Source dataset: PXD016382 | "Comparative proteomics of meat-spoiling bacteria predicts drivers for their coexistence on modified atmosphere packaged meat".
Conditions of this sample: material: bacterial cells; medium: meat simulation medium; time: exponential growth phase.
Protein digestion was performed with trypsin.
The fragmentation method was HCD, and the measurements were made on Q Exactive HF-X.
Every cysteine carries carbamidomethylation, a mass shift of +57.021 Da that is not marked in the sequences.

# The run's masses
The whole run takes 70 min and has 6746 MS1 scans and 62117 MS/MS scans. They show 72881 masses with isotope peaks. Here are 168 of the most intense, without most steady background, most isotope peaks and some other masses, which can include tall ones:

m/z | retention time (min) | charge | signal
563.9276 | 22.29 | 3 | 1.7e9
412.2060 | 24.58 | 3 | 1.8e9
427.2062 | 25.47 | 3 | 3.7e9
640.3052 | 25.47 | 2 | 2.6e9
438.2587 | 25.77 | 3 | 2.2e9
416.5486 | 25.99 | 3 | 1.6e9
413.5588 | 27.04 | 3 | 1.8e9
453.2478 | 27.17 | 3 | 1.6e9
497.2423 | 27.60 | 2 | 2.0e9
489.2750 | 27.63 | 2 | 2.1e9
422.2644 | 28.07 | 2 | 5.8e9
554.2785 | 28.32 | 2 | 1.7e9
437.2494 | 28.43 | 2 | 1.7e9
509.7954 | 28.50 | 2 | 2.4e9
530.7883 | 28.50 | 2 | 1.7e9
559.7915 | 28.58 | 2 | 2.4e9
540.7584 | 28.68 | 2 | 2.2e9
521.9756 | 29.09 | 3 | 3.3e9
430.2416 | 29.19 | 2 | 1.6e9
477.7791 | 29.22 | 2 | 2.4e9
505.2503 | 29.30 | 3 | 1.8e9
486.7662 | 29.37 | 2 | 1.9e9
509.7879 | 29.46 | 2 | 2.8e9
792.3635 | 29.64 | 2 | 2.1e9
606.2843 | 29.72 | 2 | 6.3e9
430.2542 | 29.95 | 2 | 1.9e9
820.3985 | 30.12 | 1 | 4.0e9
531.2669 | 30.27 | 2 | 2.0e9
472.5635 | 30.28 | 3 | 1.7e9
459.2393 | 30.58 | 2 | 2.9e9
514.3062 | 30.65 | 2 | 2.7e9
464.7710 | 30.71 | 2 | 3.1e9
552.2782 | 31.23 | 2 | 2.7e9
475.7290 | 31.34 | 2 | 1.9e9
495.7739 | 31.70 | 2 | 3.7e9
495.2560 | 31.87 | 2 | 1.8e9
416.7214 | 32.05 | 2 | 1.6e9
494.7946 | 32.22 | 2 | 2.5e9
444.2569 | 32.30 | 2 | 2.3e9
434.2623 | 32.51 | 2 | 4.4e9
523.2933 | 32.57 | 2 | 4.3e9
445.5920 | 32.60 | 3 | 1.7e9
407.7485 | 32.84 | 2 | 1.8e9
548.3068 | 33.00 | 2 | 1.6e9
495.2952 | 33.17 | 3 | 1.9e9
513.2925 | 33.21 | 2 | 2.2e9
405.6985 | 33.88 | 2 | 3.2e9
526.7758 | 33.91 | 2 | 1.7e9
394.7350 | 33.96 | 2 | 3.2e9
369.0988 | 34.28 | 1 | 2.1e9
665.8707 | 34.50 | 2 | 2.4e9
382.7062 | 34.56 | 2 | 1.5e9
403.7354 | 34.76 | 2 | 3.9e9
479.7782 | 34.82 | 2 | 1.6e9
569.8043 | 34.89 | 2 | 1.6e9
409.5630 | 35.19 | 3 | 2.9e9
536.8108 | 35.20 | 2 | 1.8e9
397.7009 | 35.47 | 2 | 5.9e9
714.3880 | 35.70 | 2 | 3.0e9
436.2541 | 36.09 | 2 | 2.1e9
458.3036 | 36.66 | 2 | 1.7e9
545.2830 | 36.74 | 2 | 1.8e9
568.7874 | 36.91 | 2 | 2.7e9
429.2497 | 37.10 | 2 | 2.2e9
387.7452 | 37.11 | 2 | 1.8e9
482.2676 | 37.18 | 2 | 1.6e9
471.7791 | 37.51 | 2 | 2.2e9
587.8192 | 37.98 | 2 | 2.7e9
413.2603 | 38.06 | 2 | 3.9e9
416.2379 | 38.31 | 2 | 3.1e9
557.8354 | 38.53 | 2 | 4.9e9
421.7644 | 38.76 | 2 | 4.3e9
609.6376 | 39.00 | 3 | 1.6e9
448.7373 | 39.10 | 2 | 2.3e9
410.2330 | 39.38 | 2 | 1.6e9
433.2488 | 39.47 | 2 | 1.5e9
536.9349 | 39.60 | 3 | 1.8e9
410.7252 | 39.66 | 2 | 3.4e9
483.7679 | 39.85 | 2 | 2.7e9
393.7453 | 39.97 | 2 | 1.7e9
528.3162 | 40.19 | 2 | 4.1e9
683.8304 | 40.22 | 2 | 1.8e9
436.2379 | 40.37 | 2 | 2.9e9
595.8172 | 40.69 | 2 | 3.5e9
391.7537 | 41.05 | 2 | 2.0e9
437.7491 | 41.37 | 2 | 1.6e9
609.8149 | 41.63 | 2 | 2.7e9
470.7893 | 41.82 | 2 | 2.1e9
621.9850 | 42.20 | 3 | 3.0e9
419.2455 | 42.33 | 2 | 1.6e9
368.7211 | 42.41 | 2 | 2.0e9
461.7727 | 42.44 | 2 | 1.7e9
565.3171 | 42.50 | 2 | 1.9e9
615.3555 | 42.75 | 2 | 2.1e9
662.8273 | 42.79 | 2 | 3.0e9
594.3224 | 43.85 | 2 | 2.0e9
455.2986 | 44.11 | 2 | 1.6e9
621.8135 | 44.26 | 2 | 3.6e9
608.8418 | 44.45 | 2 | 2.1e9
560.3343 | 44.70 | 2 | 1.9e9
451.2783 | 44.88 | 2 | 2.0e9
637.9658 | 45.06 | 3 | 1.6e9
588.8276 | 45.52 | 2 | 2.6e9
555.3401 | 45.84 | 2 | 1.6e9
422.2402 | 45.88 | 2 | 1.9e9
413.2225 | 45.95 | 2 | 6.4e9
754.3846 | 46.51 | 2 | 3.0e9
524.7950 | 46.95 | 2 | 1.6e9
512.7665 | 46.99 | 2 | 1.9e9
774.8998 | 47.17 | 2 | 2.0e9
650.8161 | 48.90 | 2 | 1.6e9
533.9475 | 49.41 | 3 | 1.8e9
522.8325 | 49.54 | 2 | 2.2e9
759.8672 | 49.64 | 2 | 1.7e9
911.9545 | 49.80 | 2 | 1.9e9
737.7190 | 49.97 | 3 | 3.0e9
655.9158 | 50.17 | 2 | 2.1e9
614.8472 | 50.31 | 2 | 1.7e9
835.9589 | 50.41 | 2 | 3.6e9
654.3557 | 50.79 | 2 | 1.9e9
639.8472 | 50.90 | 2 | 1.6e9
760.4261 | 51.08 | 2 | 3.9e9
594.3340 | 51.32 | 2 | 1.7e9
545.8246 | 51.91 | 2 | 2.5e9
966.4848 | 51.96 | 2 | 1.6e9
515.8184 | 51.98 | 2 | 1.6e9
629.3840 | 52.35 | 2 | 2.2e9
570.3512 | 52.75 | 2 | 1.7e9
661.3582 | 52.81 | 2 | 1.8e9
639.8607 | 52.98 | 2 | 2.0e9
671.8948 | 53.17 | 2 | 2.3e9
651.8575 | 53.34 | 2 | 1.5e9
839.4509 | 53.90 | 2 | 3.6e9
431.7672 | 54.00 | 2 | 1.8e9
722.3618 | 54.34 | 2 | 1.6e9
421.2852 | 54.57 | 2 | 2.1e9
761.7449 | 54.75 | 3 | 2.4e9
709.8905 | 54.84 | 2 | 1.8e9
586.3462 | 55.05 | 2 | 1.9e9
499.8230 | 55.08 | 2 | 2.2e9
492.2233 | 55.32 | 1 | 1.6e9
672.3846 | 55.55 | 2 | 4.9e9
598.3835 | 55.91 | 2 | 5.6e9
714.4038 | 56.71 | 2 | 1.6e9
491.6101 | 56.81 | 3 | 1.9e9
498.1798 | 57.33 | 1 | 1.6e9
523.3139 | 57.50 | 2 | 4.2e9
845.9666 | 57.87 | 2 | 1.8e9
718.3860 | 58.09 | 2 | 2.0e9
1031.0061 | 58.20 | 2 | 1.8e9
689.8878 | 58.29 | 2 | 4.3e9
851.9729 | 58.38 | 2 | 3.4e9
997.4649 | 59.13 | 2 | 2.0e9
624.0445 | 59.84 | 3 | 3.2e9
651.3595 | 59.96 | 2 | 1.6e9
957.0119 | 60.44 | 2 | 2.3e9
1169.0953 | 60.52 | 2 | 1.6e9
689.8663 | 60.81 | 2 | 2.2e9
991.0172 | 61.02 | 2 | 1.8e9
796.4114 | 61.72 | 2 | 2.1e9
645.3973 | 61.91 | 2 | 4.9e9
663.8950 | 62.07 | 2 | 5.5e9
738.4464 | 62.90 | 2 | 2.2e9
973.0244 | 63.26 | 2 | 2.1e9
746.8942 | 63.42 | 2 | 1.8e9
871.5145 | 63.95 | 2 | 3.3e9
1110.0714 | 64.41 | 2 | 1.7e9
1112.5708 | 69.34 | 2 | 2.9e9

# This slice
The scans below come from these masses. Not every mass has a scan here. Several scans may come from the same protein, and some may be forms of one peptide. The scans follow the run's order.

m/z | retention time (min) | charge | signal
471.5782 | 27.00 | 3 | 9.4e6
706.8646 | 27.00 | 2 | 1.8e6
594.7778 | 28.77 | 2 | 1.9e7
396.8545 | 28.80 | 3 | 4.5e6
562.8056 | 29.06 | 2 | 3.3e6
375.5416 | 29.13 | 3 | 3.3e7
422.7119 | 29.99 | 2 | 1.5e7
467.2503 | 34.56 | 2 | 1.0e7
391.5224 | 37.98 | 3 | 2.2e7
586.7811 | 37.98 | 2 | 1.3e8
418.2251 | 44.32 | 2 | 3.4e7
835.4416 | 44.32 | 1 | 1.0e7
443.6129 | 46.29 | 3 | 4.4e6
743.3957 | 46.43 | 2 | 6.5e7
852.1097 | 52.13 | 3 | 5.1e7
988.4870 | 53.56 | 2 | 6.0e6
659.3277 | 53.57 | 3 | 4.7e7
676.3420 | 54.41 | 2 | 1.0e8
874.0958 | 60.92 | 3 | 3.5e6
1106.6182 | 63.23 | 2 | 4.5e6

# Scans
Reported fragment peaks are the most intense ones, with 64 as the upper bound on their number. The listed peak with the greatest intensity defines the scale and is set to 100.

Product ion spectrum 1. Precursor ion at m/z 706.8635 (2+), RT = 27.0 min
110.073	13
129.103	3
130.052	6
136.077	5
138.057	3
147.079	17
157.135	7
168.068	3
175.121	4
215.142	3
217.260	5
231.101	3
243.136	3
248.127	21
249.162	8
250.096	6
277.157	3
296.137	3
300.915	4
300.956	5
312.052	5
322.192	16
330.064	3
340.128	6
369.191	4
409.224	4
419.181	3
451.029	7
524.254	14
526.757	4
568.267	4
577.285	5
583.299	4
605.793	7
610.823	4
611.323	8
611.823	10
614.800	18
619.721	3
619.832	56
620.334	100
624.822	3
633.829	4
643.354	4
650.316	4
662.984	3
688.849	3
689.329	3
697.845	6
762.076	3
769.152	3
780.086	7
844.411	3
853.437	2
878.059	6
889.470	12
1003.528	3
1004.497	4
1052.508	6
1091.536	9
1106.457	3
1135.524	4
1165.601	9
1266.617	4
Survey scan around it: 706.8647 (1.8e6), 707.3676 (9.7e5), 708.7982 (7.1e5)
Rank 1: LAHSDPTKSDITQ [secure]
Protein: Phosphatidylglycerophosphatase A (CKN69_05310, A0A5F0MU74)
Peak assignments:
  248.127 y2
  614.800 y11^2
  147.079 y1
  322.192 b3
  524.254 b5
  110.073 Imm-H
  889.470 y8
  1165.601 b11
  1091.536 y10
  605.793 y11-H2O^2
  157.135 a2
  697.845 parent-H2O^2
  130.052 y1-NH3
  340.128 int HSD
  1052.508 b10
  1004.497 y9
  650.316 y12^2
  526.757 b10^2
  633.829 b12^2
  409.224 b4
  583.299 b11^2
  624.822 b12-H2O^2
  231.101 y2-NH3
  296.137 int AHS

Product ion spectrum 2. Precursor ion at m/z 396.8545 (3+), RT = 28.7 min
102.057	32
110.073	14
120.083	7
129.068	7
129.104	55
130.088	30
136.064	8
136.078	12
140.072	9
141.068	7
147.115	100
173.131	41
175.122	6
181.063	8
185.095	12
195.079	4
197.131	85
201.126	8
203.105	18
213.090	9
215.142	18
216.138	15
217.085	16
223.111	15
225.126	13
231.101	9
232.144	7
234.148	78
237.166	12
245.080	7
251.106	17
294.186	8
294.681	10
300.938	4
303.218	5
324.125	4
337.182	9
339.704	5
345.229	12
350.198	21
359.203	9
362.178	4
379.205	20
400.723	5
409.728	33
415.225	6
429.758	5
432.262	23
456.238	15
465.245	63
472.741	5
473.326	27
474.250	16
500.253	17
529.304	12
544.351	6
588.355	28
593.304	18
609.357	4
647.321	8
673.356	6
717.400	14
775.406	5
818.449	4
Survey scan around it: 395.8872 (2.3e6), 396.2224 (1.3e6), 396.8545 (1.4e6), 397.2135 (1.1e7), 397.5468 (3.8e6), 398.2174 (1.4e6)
Rank 1: DEDGVTHM[+15.9949]LR [probable]
Protein: tRNA-specific 2-thiouridylase MnmA (mnmA, A0A5F0N084)
Peak assignments:
  102.057 Imm-E
  217.085 a2
  110.073 Imm-H
  337.182 y5^2
  245.080 b2
  175.122 y1
  673.356 y5
  415.225 y7^2
  472.741 y8^2
  609.357 y5-CH4SO

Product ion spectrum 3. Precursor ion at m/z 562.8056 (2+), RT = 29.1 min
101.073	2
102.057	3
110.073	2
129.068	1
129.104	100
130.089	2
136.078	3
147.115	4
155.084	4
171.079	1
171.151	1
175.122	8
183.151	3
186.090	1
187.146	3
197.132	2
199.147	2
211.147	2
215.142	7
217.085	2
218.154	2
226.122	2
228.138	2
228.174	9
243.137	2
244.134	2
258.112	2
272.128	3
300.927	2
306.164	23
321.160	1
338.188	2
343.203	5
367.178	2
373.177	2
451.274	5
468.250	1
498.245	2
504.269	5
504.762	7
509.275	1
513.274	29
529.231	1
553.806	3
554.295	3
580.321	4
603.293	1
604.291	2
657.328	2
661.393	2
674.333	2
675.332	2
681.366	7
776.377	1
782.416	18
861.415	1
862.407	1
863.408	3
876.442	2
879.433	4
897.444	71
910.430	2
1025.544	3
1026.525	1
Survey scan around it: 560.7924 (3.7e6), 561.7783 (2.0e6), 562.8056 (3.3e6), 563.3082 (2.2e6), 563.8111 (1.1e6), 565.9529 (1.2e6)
Rank 1: VKDTTELYR [secure]
Protein: Phosphatidylglycerophosphatase A (CKN69_05310, A0A5F0MU74)
Peak assignments:
  897.444 y7
  513.274 y8^2
  782.416 y6
  228.174 b2
  175.122 y1
  681.366 y5
  215.142 int EL-CO
  504.762 y8-NH3^2
  343.203 b3
  504.269 y8-H2O^2
  451.274 y3
  580.321 y4
  879.433 y7-H2O
  1025.544 y8
  102.057 Imm-E
  136.078 Imm-Y
  554.295 parent-NH3^2
  553.806 parent-H2O^2
  244.134 int KD
  338.188 y2
  211.147 b2-NH3
  243.137 int EL
  217.085 int DT
  321.160 y2-NH3

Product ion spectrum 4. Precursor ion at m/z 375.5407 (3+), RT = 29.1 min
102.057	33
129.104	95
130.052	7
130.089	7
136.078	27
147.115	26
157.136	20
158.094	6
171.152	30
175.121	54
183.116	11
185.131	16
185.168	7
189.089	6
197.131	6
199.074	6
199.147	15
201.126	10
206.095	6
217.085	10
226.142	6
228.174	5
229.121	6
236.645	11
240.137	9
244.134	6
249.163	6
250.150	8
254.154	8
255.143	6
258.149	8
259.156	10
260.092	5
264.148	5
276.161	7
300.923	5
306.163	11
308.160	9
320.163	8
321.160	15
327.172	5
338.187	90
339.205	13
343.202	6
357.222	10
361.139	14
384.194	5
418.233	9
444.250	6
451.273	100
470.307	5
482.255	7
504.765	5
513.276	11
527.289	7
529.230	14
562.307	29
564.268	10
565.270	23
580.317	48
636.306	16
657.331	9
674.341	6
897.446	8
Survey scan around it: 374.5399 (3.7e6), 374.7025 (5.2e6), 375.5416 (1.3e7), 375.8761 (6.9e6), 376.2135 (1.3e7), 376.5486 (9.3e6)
Same neutral mass as scan 3, at another charge and at about the same time. Shared peaks include that scan's b2, b3, y1, y2, y3, y4, y7 and y8^2.
Rank 1: VKDTTELYR [secure]
Protein: Phosphatidylglycerophosphatase A (CKN69_05310, A0A5F0MU74)
Peak assignments:
  451.273 y3
  338.187 y2
  175.121 y1
  580.317 y4
  102.057 Imm-E
  562.307 y4-H2O
  136.078 Imm-Y
  321.160 y2-NH3
  513.276 y8^2
  217.085 int DT
  897.446 y7
  527.289 b5-H2O
  199.074 int DT-H2O
  158.094 y1-NH3
  343.202 b3
  244.134 int KD
  226.142 y3^2
  189.089 int DT-CO
  444.250 b4
  674.341 b6
  264.148 b5-H2O^2
  504.765 y8-NH3^2
  228.174 b2

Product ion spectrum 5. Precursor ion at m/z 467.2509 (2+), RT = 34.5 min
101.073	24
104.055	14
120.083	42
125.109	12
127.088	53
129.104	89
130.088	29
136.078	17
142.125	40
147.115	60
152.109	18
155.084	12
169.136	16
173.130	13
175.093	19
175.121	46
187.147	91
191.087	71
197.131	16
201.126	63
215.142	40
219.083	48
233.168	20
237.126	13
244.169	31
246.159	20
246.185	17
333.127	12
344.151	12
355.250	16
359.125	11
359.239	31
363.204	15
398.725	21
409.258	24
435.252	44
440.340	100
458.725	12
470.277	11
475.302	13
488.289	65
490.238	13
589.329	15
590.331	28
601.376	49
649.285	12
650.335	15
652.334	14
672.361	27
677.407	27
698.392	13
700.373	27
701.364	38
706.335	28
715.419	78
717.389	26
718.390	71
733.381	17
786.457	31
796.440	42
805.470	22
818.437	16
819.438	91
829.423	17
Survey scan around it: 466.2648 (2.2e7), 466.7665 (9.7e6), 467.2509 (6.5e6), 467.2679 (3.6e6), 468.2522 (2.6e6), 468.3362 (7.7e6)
Rank 1: M[+15.9949]ANIELAR [secure]
Protein: Nicotinate phosphoribosyltransferase (CKN69_00225, A0A2R7ZXR6)
Peak assignments:
  715.419 y6
  191.087 a2
  488.289 y4
  601.376 y5
  219.083 b2
  175.121 y1
  435.252 parent-CH4SO^2
  786.457 y7
  246.159 y2
  104.055 Imm-M
  698.392 y6-NH3
  155.084 b2-CH4SO
  333.127 b3
  470.277 y4-H2O

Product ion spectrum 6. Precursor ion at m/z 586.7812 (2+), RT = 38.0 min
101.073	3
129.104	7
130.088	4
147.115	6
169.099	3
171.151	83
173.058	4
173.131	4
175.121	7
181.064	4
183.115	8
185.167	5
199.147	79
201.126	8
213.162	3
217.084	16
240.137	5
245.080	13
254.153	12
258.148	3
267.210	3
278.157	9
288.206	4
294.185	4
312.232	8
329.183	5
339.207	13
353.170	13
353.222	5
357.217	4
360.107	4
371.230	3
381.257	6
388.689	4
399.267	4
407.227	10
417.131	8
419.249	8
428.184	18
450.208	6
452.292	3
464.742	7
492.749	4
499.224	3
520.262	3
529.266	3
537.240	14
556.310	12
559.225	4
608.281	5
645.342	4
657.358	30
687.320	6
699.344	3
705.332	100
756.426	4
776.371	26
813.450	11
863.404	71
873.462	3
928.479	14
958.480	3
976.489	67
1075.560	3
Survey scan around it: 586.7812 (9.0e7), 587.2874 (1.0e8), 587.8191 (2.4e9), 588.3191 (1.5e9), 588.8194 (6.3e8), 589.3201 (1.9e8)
Compared with scan 2, this peptide measures about 15.99 Da lighter. The peaks in common include that scan's b2 and y1. Moved by the same mass, divided by the ion's charge: that scan's y5 to 657.358, y5^2 to 329.183, y7^2 to 407.227, y8^2 to 464.742.
Rank 1: DEDGVTHMLR [secure]
Protein: tRNA-specific 2-thiouridylase MnmA (mnmA, A0A5F0N084)
Peak assignments:
  657.358 y5
  217.084 a2
  928.479 y8
  245.080 b2
  556.310 y4
  813.450 y7
  407.227 y7^2
  419.249 y3
  417.131 b4
  175.121 y1
  464.742 y8^2
  329.183 y5^2
  288.206 y2
  756.426 y6
  360.107 b3
  520.262 y9-H2O^2
  529.266 y9^2

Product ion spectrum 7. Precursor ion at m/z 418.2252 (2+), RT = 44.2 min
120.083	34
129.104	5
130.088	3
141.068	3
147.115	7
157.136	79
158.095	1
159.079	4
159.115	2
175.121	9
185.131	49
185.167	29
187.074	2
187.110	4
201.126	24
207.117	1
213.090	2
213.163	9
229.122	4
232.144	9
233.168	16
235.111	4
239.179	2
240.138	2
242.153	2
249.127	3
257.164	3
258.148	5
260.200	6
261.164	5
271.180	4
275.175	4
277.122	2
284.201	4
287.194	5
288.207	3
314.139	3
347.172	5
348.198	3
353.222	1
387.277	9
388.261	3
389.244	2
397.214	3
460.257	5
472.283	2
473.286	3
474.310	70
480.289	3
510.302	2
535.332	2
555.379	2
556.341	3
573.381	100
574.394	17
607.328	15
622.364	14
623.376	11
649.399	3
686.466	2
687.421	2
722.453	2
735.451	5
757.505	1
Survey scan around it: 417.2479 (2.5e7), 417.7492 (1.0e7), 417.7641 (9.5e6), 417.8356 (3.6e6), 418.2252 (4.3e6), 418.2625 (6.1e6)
Rank 1: DIFIDGR [probable]
Protein: Nicotinate phosphoribosyltransferase (CKN69_00225, A0A2R7ZXR6)
Peak assignments:
  120.083 Imm-F
  201.126 a2
  607.328 y5
  232.144 y2
  175.121 y1
  347.172 y3
  460.257 y4
  229.122 b2
  348.198 a3
  158.095 y1-NH3

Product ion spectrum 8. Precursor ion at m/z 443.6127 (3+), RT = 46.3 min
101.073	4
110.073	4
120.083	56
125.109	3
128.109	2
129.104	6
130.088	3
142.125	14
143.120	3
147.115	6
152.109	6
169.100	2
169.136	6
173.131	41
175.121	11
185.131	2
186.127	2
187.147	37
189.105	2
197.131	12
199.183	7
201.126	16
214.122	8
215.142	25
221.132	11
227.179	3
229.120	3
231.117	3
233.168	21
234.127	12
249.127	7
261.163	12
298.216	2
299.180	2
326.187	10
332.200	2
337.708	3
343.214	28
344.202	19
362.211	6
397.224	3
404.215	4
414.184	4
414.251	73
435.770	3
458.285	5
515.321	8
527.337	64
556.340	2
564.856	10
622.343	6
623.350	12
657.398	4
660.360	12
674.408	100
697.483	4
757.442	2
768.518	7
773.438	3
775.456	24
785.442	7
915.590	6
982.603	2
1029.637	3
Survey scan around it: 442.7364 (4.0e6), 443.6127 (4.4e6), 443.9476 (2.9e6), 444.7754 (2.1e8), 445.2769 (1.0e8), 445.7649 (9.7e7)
Rank 1: TVVNFAARPLLK [secure]
Protein: Nicotinate phosphoribosyltransferase (CKN69_00225, A0A2R7ZXR6)
Peak assignments:
  120.083 Imm-F
  173.131 a2
  187.147 y3^2
  201.126 b2
  564.856 y10^2
  515.321 y9^2
  768.518 y7
  147.115 y1
  129.104 y1-H2O
  915.590 y8
  697.483 y6
  130.088 y1-NH3
  1029.637 y9
  556.340 y10-NH3^2

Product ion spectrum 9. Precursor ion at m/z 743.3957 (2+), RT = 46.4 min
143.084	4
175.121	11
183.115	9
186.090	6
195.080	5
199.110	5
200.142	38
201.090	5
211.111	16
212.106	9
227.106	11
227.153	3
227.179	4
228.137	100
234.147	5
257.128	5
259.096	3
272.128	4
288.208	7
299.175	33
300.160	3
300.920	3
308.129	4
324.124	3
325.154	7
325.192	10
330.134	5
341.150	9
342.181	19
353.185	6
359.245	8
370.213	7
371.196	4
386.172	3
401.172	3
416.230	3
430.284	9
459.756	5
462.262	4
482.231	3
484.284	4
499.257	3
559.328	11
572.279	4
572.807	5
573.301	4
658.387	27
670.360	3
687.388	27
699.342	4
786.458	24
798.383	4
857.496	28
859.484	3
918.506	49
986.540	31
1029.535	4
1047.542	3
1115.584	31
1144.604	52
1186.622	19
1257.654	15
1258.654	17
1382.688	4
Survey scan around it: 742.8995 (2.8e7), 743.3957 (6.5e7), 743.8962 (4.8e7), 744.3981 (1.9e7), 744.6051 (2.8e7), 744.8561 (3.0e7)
Rank 1: NLNPEPYPVDLSK [secure]
Protein: Nicotinate phosphoribosyltransferase (CKN69_00225, A0A2R7ZXR6)
Peak assignments:
  228.137 b2
  1144.604 y10
  918.506 y8
  200.142 a2
  658.387 y6
  342.181 b3
  1258.654 y11
  211.111 b2-NH3
  227.106 int PE
  325.192 int LNP
  212.106 int NP
  341.150 int NPE
  325.154 b3-NH3
  572.807 y10^2
  459.756 y8^2
  234.147 y2
  199.110 int PE-CO
  1029.535 y9-H2O
  572.279 int PYPVD
  462.262 y4
  1047.542 y9
Probably co-isolated: LNAAEEAVQEAAIR (2+, m/z 742.90): y1 175.121, y2 288.208, b3 299.175, y3 359.245, b4 370.213, y4 430.284, b5 499.257, y5 559.328, y6 687.388, b7 699.342, y7 786.458, y8 857.496, y9 986.540, y10 1115.584, y11 1186.622, y12 1257.654

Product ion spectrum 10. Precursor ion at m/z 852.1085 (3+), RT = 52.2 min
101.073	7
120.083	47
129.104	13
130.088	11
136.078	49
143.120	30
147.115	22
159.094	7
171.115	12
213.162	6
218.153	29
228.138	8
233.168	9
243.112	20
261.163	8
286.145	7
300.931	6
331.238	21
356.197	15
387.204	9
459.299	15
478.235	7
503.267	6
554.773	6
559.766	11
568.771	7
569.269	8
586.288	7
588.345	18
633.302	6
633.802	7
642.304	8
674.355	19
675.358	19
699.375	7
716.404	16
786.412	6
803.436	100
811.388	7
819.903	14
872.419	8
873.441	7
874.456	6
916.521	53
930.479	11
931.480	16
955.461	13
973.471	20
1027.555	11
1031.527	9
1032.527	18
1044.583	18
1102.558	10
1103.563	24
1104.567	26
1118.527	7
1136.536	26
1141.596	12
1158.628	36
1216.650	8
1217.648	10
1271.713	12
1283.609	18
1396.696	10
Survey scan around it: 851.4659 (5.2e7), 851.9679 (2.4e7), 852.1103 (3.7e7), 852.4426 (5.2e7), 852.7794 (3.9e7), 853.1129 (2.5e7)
Rank 1: GIDTNKDQTYFLNQLSQEQLAK [secure]
Protein: tRNA-specific 2-thiouridylase MnmA (mnmA, A0A5F0N084)
Peak assignments:
  803.436 y7
  916.521 y8
  136.078 Imm-Y
  120.083 Imm-F
  1158.628 y10
  143.120 a2
  218.153 y2
  1136.536 b10
  147.115 y1
  331.238 y3
  973.471 b9
  243.112 int NQ
  1283.609 b11
  1044.583 y9
  588.345 y5
  716.404 y6
  459.299 y4
  356.197 int LNQ
  819.903 b14^2
  955.461 b9-H2O
  129.104 y1-H2O
  1271.713 y11
  1141.596 y10-NH3
  171.115 b2
  1027.555 y9-NH3
  559.766 b10-H2O^2
  130.088 y1-NH3
  1396.696 b12
  233.168 int FL-CO
  872.419 b8
  228.138 int LN
  261.163 int FL
  642.304 b11^2
  569.269 b10^2 M+1
  699.375 y6-NH3
  811.388 b14-NH3^2
  568.771 b10^2
  478.235 b9-H2O^2
  1118.527 b10-H2O
  286.145 b3
  633.802 b11-H2O^2 M+1
  101.073 Imm-Q
  786.412 y7-NH3
  503.267 int FLNQ
  633.302 b11-H2O^2
Probably co-isolated: VLSWLATGAQPSDTVR (2+, m/z 850.96): b2 213.162, y6 674.355, y9 930.479, y10 1031.527, y11 1102.558

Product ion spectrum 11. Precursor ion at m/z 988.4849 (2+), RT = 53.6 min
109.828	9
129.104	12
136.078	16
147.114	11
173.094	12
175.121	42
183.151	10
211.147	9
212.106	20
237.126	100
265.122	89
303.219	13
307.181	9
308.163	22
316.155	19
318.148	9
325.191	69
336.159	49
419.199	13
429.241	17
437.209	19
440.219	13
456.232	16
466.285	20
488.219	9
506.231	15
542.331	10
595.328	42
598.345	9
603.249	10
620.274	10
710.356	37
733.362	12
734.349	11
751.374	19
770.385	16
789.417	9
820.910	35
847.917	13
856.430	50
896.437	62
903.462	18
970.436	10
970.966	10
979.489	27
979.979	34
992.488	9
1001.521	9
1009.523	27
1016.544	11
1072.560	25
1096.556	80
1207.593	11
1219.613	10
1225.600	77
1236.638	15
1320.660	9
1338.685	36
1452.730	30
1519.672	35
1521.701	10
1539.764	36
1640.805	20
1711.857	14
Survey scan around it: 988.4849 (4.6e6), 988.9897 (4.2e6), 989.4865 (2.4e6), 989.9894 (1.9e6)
Rank 1: TYATSNLESLWDEYKR [secure]
Protein: Nicotinate phosphoribosyltransferase (CKN69_00225, A0A2R7ZXR6)
Peak assignments:
  237.126 a2
  265.122 b2
  1096.556 y8
  1225.600 y9
  896.437 y6
  856.430 y14^2
  336.159 b3
  175.121 y1
  595.328 y4
  710.356 y5
  1338.685 y10
  1539.764 y12
  820.910 y13^2
  979.979 parent-NH3^2
  1452.730 y11
  1009.523 y7
  979.489 parent-H2O^2
  308.163 a3
  466.285 y3
  1640.805 y13
  751.374 b7
  437.209 b4
  770.385 y12^2
  136.078 Imm-Y
  506.231 b5-H2O
  1711.857 y14
  419.199 b4-H2O
  303.219 y2
  847.917 y14-NH3^2
  173.094 int AT
  733.362 b7-H2O
  734.349 b7-NH3
  1207.593 y9-H2O
  620.274 b6-H2O
  992.488 y7-NH3
  318.148 b3-H2O

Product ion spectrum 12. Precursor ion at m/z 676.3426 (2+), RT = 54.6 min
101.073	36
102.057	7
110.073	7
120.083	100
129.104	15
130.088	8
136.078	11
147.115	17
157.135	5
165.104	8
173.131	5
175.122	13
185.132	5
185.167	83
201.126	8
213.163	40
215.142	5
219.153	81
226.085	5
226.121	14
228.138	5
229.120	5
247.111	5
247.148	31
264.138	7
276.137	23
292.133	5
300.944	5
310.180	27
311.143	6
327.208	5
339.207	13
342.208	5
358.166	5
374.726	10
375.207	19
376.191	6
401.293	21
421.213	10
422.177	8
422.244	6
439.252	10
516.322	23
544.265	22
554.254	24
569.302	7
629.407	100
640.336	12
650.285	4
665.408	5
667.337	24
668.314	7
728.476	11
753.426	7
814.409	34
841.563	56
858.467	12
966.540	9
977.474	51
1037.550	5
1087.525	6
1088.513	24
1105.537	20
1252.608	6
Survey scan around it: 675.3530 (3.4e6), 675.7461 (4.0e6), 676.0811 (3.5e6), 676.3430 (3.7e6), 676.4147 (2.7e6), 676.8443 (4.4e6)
Rank 1: VFQYFLDEYK [secure]
Protein: tRNA-specific 2-thiouridylase MnmA (mnmA, A0A5F0N084)
Peak assignments:
  120.083 Imm-F
  219.153 a2
  977.474 y7
  101.073 Imm-Q
  814.409 y6
  247.148 b2
  310.180 y2
  1088.513 y8-NH3
  554.254 y4
  667.337 y5
  276.137 int FQ
  544.265 y8-H2O^2
  1105.537 y8
  375.207 b3
  147.115 y1
  129.104 y1-H2O
  136.078 Imm-Y
  421.213 y3-H2O
  201.126 int LD-CO
  130.088 y1-NH3
  264.138 int QY-CO
  668.314 b5-NH3
  102.057 Imm-E
  1252.608 y9
  1087.525 y8-H2O
  311.143 int YF
  376.191 int FLD
  358.166 int LDE
  229.120 int LD
  292.133 int QY

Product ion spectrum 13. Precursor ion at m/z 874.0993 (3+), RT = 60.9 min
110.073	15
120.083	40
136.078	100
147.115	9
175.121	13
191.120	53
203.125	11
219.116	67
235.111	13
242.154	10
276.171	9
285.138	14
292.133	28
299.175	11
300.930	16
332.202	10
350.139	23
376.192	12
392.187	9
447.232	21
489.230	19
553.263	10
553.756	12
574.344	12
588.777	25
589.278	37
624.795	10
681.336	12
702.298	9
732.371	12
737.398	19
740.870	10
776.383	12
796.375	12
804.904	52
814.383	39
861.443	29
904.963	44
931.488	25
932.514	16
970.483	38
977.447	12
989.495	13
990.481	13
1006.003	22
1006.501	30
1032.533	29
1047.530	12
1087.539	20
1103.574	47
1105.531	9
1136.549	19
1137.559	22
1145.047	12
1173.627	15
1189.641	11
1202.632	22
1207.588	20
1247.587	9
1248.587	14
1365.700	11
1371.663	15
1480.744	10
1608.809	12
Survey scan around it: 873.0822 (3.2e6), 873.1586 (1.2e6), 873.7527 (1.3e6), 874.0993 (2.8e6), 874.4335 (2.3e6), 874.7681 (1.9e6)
Rank 1: AFLDYAMSLGADYVATGHYAQVTR [secure]
Protein: tRNA-specific 2-thiouridylase MnmA (mnmA, A0A5F0N084)
Peak assignments:
  136.078 Imm-Y
  219.116 b2
  191.120 a2
  804.904 y15^2
  1103.574 y10
  904.963 y17^2
  120.083 Imm-F
  970.483 y18^2
  1006.501 y19^2 M+1
  1032.533 y9
  861.443 y16^2
  931.488 y8
  350.139 int DYA
  1202.632 y11
  1006.003 y19^2
  447.232 b4
  1087.539 y20^2
  737.398 y6
  1136.549 y21-NH3^2
  110.073 Imm-H
  235.111 int YA
  175.121 y1
  681.336 b6
  732.371 y13-NH3^2
  776.383 y14^2
  1145.047 y21^2
  376.192 int FLD
  1608.809 y15
  574.344 y5
  1365.700 y12
  299.175 int AQV
  1480.744 y13
  332.202 b3
  242.154 int LGA
  740.870 y13^2
  392.187 int LDY
  276.171 y2

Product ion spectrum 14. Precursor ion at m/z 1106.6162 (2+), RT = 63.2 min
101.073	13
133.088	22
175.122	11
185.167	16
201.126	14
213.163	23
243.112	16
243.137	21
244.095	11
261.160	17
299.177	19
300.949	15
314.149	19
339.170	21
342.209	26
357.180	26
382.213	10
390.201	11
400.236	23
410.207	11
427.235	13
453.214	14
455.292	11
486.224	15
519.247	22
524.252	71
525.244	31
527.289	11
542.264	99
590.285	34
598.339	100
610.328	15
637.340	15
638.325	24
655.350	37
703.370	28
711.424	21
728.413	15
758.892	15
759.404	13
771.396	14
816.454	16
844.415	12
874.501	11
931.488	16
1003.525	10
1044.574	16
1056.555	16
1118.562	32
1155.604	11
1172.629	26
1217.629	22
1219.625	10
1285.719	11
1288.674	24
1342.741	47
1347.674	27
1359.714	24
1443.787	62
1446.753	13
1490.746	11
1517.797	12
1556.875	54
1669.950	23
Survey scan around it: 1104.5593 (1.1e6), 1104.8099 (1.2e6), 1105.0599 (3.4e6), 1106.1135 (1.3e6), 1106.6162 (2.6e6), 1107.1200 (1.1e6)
Rank 1: EVQNAIITGIQLDILAEENK picked at isotope +1 [secure]
Protein: Phosphatidylglycerophosphatase A (CKN69_05310, A0A5F0MU74)
Peak assignments:
  542.264 b5
  524.252 b5-H2O
  1443.787 y13
  1556.875 y14
  1342.741 y12
  655.350 b6
  590.285 y5
  525.244 b5-NH3
  703.370 y6
  342.209 int LDI
  1172.629 y10
  357.180 b3
  638.325 b6-NH3
  1669.950 y15
  519.247 y4
  339.170 b3-H2O
  314.149 int QNA
  299.177 int NAI
  261.160 y2
  1044.574 y9
  243.112 int QN
  931.488 y8
  816.454 y7
  637.340 b6-H2O
  453.214 b4-H2O
  201.126 a2
  427.235 int QNAI
  101.073 Imm-Q
  390.201 y3
  244.095 int EN
  1155.604 y10-NH3
  1285.719 y11
  455.292 int LDIL

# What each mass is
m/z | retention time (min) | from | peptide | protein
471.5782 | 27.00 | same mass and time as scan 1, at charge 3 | LAHSDPTKSDITQ | Phosphatidylglycerophosphatase A (A0A5F0MU74)
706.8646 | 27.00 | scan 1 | LAHSDPTKSDITQ | Phosphatidylglycerophosphatase A (A0A5F0MU74)
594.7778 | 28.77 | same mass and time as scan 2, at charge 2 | DEDGVTHM[+15.9949]LR | mnmA
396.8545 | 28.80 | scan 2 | DEDGVTHM[+15.9949]LR | mnmA
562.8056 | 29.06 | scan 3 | VKDTTELYR | Phosphatidylglycerophosphatase A (A0A5F0MU74)
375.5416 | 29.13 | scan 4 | VKDTTELYR | Phosphatidylglycerophosphatase A (A0A5F0MU74)
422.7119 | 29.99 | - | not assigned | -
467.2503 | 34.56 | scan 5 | M[+15.9949]ANIELAR | Nicotinate phosphoribosyltransferase (A0A2R7ZXR6)
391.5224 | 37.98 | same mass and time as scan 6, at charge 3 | DEDGVTHMLR | mnmA
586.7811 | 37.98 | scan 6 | DEDGVTHMLR | mnmA
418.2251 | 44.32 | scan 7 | DIFIDGR | Nicotinate phosphoribosyltransferase (A0A2R7ZXR6)
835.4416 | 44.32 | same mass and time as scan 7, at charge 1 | DIFIDGR | Nicotinate phosphoribosyltransferase (A0A2R7ZXR6)
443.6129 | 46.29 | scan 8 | TVVNFAARPLLK | Nicotinate phosphoribosyltransferase (A0A2R7ZXR6)
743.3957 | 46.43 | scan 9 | NLNPEPYPVDLSK | Nicotinate phosphoribosyltransferase (A0A2R7ZXR6)
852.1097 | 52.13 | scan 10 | GIDTNKDQTYFLNQLSQEQLAK | mnmA
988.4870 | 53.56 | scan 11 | TYATSNLESLWDEYKR | Nicotinate phosphoribosyltransferase (A0A2R7ZXR6)
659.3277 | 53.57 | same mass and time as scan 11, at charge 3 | TYATSNLESLWDEYKR | Nicotinate phosphoribosyltransferase (A0A2R7ZXR6)
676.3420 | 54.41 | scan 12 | VFQYFLDEYK | mnmA
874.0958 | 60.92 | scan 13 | AFLDYAMSLGADYVATGHYAQVTR | mnmA
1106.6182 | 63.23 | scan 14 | EVQNAIITGIQLDILAEENK picked at isotope +1 | Phosphatidylglycerophosphatase A (A0A5F0MU74)

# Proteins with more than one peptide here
- Scans 1, 3, 4 and 14: 3 peptides of Phosphatidylglycerophosphatase A (CKN69_05310, A0A5F0MU74). These scans cover residues 4-12, 60-79 and 158-170 of its 170 residues.
- Scans 2, 6, 10, 12 and 13: 4 peptides of tRNA-specific 2-thiouridylase MnmA (mnmA, A0A5F0N084). These scans cover residues 87-96 and 115-170 of its 378 residues.
- Scans 5, 7, 8, 9 and 11: 5 peptides of Nicotinate phosphoribosyltransferase (CKN69_00225, A0A2R7ZXR6). These scans cover residues 407-425, 438-466 and 473-480 of its 492 residues.